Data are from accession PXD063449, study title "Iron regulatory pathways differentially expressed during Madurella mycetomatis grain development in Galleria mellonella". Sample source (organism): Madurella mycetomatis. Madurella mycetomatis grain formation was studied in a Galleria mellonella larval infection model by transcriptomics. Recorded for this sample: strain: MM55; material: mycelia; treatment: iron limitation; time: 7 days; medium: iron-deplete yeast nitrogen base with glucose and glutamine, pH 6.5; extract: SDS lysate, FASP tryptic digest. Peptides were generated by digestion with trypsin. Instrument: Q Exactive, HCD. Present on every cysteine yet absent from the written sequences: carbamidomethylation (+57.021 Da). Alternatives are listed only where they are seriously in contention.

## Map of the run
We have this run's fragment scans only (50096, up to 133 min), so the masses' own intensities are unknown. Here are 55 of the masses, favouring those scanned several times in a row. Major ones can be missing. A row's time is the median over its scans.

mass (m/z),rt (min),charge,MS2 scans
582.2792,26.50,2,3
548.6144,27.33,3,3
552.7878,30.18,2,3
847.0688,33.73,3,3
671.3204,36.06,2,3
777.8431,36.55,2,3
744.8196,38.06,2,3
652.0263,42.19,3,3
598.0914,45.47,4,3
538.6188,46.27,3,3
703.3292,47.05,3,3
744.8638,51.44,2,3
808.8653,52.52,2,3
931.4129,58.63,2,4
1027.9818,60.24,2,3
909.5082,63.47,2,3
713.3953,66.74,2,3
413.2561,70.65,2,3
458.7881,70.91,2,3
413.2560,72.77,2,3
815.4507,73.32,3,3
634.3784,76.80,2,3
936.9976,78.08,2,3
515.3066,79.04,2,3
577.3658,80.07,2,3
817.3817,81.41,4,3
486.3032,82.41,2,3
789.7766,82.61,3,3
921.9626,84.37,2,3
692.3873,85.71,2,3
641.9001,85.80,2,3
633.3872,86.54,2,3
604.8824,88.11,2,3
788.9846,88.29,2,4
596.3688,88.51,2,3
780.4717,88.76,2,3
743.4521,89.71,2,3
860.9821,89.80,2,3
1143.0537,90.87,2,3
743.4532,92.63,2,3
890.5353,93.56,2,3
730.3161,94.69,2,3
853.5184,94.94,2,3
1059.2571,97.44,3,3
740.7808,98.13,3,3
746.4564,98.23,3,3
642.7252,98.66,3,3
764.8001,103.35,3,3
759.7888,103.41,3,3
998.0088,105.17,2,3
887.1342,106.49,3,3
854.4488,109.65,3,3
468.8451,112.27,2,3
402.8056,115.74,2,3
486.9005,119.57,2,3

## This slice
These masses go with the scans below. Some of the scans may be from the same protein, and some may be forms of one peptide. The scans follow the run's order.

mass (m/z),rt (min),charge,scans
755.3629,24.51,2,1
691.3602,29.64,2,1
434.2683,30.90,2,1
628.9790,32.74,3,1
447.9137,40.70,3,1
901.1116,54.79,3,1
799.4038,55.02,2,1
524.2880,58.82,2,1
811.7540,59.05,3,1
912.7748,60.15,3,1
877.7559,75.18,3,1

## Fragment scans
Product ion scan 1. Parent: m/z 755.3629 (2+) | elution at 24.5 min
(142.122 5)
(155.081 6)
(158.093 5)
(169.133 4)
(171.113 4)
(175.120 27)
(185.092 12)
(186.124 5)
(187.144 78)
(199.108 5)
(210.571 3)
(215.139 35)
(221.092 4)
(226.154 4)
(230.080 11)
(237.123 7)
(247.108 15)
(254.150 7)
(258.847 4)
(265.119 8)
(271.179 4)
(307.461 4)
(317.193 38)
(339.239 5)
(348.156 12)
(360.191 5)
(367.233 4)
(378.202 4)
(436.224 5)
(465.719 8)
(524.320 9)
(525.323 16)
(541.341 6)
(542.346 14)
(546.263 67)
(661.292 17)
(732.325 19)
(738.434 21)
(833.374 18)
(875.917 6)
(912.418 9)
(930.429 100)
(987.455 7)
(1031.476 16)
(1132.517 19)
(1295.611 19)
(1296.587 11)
Fragment annotation: 158.09 [y1-NH3], 171.11 [int(TP-CO)], 175.12 [y1], 187.14 [a2], 199.11 [int(TP)], 215.14 [b2], 237.12 [int(YT-CO)], 247.11 [int(YT-H2O)], 265.12 [int(YT)], 317.19 [y3], 360.19 [b3-H2O], 378.20 [b3], 465.72 [y10^2+], 546.26 [y6], 661.29 [y7], 732.33 [y8], 833.37 [y9], 912.42 [y10-H2O], 930.43 [y10], 1031.48 [y11], 1132.52 [y12]
Likeliest peptide: TIYTTPTADGGDAAR
Estimated probability: 99%
Protein: Rho-GTPase-activating protein 8 (MMYC01_205592, A0A175W3Z8)

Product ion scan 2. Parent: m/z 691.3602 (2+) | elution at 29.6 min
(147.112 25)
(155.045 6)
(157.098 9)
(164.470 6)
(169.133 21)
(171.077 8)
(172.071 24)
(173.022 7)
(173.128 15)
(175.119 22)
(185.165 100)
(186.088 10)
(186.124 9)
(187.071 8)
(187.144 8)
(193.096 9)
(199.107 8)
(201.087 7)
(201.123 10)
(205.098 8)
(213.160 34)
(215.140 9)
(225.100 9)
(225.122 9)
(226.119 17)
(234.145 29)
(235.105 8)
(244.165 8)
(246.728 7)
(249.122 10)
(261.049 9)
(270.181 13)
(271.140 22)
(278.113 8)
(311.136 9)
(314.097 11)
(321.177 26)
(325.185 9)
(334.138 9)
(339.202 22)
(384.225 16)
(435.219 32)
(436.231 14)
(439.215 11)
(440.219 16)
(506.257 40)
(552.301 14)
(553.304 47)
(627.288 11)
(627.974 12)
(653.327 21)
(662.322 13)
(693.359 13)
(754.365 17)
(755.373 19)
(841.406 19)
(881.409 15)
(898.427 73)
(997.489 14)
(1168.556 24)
Fragment annotation: 147.11 [y1], 157.10 [int(VG)], 172.07 [int(GN)], 185.17 [a2], 186.09 [int(AN)], 213.16 [b2], 234.15 [y2], 249.12 [int(TF)], 270.18 [b3], 271.14 [int(VGN)], 321.18 [y3], 384.23 [b4], 435.22 [y4], 506.26 [y5], 653.33 [y6], 754.37 [y7], 755.37 [y7 M+1], 841.41 [y8], 898.43 [y9], 997.49 [y10], 1168.56 [y12]
Likeliest peptide: LVGNVGSTFANSSK picked at isotope +1
Estimated probability: 99%
Protein: Rho-GTPase-activating protein 8 (MMYC01_205592, A0A175W3Z8)

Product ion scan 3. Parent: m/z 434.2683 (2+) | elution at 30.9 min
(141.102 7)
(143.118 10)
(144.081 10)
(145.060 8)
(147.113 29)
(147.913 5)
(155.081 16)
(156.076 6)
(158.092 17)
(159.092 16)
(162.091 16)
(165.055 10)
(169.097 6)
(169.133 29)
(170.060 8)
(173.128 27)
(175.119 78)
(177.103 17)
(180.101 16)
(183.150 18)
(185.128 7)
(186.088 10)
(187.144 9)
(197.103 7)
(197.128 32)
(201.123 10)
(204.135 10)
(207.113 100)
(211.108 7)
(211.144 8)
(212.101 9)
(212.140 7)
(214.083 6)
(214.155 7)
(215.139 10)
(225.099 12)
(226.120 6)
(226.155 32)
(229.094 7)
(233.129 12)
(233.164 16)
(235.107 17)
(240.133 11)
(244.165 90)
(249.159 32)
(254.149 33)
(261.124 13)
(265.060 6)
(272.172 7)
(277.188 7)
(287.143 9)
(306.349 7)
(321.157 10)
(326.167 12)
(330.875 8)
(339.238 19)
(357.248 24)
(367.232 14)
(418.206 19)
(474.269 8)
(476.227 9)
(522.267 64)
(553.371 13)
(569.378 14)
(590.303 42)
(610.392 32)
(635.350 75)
Fragment annotation: 145.06 [b2], 147.11 [y1], 226.16 [y2-H2O], 240.13 [b3-H2O], 244.17 [y2], 277.19 [y5^2+], 339.24 [y3-H2O], 357.25 [y3], 553.37 [y5], 610.39 [y6]
Likeliest peptide: GSLGPVLPK
Estimated probability: 99%
Protein: Rho-GTPase-activating protein 8 (MMYC01_205592, A0A175W3Z8)

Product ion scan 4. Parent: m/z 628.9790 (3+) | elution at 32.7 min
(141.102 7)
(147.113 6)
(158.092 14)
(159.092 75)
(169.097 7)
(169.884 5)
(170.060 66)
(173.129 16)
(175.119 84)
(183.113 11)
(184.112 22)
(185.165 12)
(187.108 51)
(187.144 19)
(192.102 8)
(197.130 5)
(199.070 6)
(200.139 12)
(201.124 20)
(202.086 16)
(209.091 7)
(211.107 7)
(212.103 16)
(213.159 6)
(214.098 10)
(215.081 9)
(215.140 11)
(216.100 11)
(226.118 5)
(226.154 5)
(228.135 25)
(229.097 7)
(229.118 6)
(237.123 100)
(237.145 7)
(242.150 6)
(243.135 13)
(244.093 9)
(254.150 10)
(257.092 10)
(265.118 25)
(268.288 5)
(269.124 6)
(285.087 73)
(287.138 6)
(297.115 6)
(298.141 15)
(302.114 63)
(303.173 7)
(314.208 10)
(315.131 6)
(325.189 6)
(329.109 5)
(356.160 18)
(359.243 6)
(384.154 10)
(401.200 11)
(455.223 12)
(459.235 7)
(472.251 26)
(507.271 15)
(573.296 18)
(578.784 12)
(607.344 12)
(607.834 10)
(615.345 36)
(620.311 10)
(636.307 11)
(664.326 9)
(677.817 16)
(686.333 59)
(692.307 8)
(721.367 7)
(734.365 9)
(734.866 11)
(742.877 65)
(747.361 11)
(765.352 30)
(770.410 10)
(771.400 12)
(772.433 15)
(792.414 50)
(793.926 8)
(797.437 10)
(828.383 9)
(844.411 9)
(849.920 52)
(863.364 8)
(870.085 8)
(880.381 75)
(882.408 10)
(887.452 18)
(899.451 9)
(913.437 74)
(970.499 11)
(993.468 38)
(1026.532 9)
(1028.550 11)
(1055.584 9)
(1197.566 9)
Fragment annotation: 158.09 [y1-NH3], 159.09 [immonium W], 175.12 [y1], 287.14 [y2-NH3], 298.14 [int(PAE)], 302.11 [b2], 455.22 [y4-NH3], 472.25 [y4], 573.30 [y5], 578.78 [y10^2+], 620.31 [y11-H2O^2+], 677.82 [y12-NH3^2+], 686.33 [y12^2+], 734.37 [y13-NH3^2+], 734.87 [y13-NH3^2+ M+1], 742.88 [y13^2+], 747.36 [b13-NH3^2+], 792.41 [y14^2+], 849.92 [y15^2+], 913.44 [y8]
Likeliest peptide: WDVLNTSRPNETPAER
Estimated probability: 99%
Protein: Rho-GTPase-activating protein 8 (MMYC01_205592, A0A175W3Z8)

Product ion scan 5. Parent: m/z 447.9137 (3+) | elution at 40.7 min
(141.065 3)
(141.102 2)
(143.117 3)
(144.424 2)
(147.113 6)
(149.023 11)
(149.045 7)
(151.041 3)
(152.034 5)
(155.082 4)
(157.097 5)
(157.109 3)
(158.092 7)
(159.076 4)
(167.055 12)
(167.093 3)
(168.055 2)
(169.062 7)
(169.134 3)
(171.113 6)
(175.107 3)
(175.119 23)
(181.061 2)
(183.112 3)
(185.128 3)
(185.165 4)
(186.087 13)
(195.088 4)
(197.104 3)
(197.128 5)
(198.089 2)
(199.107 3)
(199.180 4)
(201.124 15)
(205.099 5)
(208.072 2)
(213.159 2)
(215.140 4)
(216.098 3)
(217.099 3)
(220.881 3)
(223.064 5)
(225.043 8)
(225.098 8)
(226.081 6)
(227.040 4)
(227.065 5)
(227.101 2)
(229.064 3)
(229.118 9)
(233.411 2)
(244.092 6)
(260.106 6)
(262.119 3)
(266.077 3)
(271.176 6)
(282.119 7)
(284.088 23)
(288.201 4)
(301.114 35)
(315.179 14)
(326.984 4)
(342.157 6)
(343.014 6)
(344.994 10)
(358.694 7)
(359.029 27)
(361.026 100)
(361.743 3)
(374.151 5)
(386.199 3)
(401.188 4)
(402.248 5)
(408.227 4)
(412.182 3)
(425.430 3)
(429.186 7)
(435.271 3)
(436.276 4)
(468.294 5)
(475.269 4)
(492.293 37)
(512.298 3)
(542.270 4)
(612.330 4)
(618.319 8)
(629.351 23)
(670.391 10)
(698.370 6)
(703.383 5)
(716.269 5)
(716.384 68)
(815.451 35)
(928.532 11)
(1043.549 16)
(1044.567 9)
Fragment annotation: 143.12 [a2], 157.11 [y1-H2O], 158.09 [y1-NH3], 171.11 [b2], 175.12 [y1], 271.18 [a3], 282.12 [int(SHG)], 288.20 [y2], 301.11 [int(GQD)], 315.18 [y5^2+], 342.16 [int(HGF)], 358.69 [y6^2+], 408.23 [y7^2+], 429.19 [int(SHGF)], 435.27 [y3], 475.27 [y4-NH3], 492.29 [y4], 612.33 [y5-NH3], 629.35 [y5], 698.37 [y6-H2O], 716.38 [y6], 815.45 [y7], 928.53 [y8], 1043.55 [y9]
Likeliest peptide: IGQDLVSHGFLR
Estimated probability: 99%
Protein: Rho-GTPase-activating protein 8 (MMYC01_205592, A0A175W3Z8)

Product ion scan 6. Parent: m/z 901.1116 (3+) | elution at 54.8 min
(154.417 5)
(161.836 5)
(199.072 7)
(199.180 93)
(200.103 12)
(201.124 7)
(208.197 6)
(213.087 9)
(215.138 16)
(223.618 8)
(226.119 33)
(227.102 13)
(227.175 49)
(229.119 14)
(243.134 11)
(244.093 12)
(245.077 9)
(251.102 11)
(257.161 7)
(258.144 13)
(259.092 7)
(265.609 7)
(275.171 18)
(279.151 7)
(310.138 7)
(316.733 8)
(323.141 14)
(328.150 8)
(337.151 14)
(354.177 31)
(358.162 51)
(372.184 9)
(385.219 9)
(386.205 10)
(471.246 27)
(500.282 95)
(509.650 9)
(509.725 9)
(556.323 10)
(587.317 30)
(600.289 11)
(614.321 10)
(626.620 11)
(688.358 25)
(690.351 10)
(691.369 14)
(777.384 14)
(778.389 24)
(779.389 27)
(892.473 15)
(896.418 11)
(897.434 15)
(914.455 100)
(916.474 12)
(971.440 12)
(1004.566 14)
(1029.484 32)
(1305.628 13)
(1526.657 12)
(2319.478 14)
Fragment annotation: 199.18 [a2], 201.12 [int(DL-CO)], 213.09 [int(DP)], 215.14 [int(LE-CO)], 226.12 [int(PQ)], 227.10 [int(PE)], 227.18 [b2], 229.12 [int(DL)], 243.13 [int(LE)], 244.09 [int(EN)], 245.08 [int(ED)], 257.16 [y2-H2O], 258.14 [y2-NH3], 259.09 [int(EE)], 275.17 [y2], 310.14 [int(PET-H2O)], 328.15 [int(PET)], 354.18 [int(PQQ)], 358.16 [int(LED)], 385.22 [y3-H2O], 386.21 [y3-NH3], 471.25 [b4], 500.28 [y4], 587.32 [y5], 688.36 [y6], 690.35 [b12-H2O^2+], 897.43 [y8-NH3], 914.46 [y8], 971.44 [b8], 1029.48 [y9]
Likeliest peptide: LLEDLEEENKLAFQDPETSPQQK
Estimated probability: 90%
Protein: Rho-GTPase-activating protein 8 (MMYC01_205592, A0A175W3Z8)

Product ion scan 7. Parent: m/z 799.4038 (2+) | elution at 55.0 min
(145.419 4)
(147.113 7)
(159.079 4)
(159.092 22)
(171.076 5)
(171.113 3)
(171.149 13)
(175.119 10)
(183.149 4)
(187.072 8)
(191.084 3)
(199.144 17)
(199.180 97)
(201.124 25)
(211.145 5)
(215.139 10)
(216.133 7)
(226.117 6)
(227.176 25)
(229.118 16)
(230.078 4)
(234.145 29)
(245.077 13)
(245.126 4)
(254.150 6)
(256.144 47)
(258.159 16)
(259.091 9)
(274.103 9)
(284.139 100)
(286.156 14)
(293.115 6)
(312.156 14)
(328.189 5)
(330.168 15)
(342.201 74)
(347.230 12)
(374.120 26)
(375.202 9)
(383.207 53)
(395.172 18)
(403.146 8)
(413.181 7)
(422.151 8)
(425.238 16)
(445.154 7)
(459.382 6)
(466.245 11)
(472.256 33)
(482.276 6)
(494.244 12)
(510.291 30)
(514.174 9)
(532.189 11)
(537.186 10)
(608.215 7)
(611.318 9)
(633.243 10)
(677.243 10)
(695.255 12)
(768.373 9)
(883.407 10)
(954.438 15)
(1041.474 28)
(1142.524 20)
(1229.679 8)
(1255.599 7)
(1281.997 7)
Fragment annotation: 147.11 [y1], 199.18 [a2], 216.13 [y2-H2O], 227.18 [b2], 234.15 [y2], 274.10 [int(SAD)], 312.16 [int(DLT-H2O)], 330.17 [int(DLT)], 342.20 [b3], 347.23 [y3], 374.12 [int(DEE)], 403.15 [int(SADE)], 445.15 [int(ADEE)], 510.29 [y4], 537.19 [int(DEEY)], 768.37 [y6], 883.41 [y7], 954.44 [y8], 1041.47 [y9], 1142.52 [y10], 1255.60 [y11]
Likeliest peptide: LIDLTSADEEYISK picked at isotope +1
Estimated probability: 99%
Protein: Rho-GTPase-activating protein 8 (MMYC01_205592, A0A175W3Z8)

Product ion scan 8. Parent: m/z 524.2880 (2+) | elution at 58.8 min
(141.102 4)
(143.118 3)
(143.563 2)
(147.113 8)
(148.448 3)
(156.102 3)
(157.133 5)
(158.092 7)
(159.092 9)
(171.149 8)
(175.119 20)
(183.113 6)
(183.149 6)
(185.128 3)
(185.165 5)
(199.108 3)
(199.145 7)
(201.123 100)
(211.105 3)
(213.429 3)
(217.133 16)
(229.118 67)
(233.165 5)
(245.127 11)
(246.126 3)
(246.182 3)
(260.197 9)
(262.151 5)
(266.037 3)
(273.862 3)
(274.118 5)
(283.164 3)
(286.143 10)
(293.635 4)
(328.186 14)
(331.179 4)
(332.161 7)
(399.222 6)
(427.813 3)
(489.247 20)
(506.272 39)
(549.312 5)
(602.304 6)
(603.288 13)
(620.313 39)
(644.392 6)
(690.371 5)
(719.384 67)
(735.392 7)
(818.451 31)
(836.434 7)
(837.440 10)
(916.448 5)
Fragment annotation: 158.09 [y1-NH3], 171.15 [int(VV-CO)], 175.12 [y1], 199.15 [int(VV)], 201.12 [a2], 211.11 [b2-H2O], 229.12 [b2], 245.13 [y2-NH3], 262.15 [y2], 328.19 [b3], 332.16 [int(PFS)], 489.25 [y4-NH3], 506.27 [y4], 602.30 [y5-H2O], 603.29 [y5-NH3], 620.31 [y5], 719.38 [y6], 818.45 [y7]
Likeliest peptide: DLVVNPFSR picked at isotope +1
Estimated probability: 99%
Protein: Rho-GTPase-activating protein 8 (MMYC01_205592, A0A175W3Z8)

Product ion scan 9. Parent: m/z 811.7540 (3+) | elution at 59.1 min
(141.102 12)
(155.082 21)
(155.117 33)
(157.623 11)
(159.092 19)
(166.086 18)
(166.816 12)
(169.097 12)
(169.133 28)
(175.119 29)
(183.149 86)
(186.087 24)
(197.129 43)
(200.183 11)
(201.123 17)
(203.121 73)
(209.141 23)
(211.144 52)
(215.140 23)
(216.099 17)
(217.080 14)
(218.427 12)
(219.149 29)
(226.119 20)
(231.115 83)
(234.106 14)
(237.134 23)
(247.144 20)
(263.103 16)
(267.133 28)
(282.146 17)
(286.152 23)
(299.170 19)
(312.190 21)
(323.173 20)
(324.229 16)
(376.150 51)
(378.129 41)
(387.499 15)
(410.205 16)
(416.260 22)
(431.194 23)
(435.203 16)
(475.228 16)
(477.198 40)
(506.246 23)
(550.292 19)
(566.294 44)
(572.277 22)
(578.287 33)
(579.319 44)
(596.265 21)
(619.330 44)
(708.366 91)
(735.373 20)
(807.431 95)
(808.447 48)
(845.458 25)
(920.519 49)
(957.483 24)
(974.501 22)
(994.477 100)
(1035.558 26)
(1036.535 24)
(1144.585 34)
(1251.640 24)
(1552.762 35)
Fragment annotation: 169.13 [a2], 175.12 [y1], 197.13 [b2], 216.10 [int(SGA)], 286.15 [y2-NH3], 324.23 [int(PIL)], 416.26 [y3], 579.32 [y4], 708.37 [y5], 807.43 [y6], 920.52 [y7], 1035.56 [y8], 1552.76 [y14]
Likeliest peptide: VPILGTYHNTSSGADIVEYIQR
Estimated probability: 90%
Protein: Rho-GTPase-activating protein 8 (MMYC01_205592, A0A175W3Z8)

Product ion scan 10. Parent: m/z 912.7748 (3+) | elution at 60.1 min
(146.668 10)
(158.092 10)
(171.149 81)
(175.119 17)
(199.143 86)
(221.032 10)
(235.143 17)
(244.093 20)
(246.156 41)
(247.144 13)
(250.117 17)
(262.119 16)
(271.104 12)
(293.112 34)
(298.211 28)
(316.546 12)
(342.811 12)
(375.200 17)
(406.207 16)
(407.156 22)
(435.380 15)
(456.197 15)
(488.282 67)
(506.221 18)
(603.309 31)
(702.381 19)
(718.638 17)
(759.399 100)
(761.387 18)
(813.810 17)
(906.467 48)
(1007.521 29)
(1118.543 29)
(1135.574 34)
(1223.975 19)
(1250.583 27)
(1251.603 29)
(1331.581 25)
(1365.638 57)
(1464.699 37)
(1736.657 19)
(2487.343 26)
Fragment annotation: 158.09 [y1-NH3], 171.15 [a2], 175.12 [y1], 199.14 [b2], 244.09 [int(EN)], 246.16 [y2], 293.11 [int(YE)], 298.21 [b3], 375.20 [y3], 406.21 [int(YNK)], 407.16 [int(YEN)], 488.28 [y4], 506.22 [int(VYEN)], 603.31 [y5], 702.38 [y6], 759.40 [y7], 906.47 [y8], 1007.52 [y9], 1118.54 [y10-NH3], 1135.57 [y10], 1250.58 [y11], 1365.64 [y12], 1464.70 [y13]
Likeliest peptide: VVVYENYYNKVDDQTFGVDLEAR
Estimated probability: 99%
Protein: Rho-GTPase-activating protein 8 (MMYC01_205592, A0A175W3Z8)

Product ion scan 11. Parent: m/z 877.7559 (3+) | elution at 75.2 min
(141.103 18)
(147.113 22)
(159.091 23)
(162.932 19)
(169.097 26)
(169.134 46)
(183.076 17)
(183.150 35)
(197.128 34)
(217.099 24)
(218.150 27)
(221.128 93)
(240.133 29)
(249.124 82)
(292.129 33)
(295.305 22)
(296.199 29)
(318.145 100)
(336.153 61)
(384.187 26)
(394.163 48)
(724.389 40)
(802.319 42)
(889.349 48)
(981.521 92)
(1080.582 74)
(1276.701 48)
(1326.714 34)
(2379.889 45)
Fragment annotation: 141.10 [int(PA-CO)], 147.11 [y1], 169.10 [int(PA)], 169.13 [int(PV-CO)], 197.13 [int(PV)], 218.15 [y2], 221.13 [a2], 240.13 [int(PAA)], 249.12 [b2], 296.20 [int(PVV)], 318.15 [b3-H2O], 336.15 [b3], 384.19 [int(PAAGS)], 394.16 [int(TEY)], 724.39 [y6], 981.52 [y9], 1080.58 [y10], 1276.70 [y12]
Likeliest peptide: TFSMPAAGSESSDSPVVGTVTEYLAK
Estimated probability: 90%
Protein: Rho-GTPase-activating protein 8 (MMYC01_205592, A0A175W3Z8)

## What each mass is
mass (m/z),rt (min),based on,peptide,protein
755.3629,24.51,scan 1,TIYTTPTADGGDAAR,Rho-GTPase-activating protein 8 (A0A175W3Z8)
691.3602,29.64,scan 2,LVGNVGSTFANSSK picked at isotope +1,Rho-GTPase-activating protein 8 (A0A175W3Z8)
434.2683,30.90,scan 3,GSLGPVLPK,Rho-GTPase-activating protein 8 (A0A175W3Z8)
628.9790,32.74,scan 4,WDVLNTSRPNETPAER,Rho-GTPase-activating protein 8 (A0A175W3Z8)
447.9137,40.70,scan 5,IGQDLVSHGFLR,Rho-GTPase-activating protein 8 (A0A175W3Z8)
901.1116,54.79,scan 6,LLEDLEEENKLAFQDPETSPQQK,Rho-GTPase-activating protein 8 (A0A175W3Z8)
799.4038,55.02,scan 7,LIDLTSADEEYISK picked at isotope +1,Rho-GTPase-activating protein 8 (A0A175W3Z8)
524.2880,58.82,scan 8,DLVVNPFSR picked at isotope +1,Rho-GTPase-activating protein 8 (A0A175W3Z8)
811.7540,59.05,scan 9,VPILGTYHNTSSGADIVEYIQR,Rho-GTPase-activating protein 8 (A0A175W3Z8)
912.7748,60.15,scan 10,VVVYENYYNKVDDQTFGVDLEAR,Rho-GTPase-activating protein 8 (A0A175W3Z8)
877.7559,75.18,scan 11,TFSMPAAGSESSDSPVVGTVTEYLAK,Rho-GTPase-activating protein 8 (A0A175W3Z8)

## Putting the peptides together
- Scans 1, 2, 3, 4, 5, 6, 7, 8, 9, 10 and 11: 11 peptides of Rho-GTPase-activating protein 8 (MMYC01_205592, A0A175W3Z8). These scans cover residues 101-109, 152-174, 223-244, 257-282, 306-347, 449-471, 568-582, 611-624 and 758-766 of its 889 residues.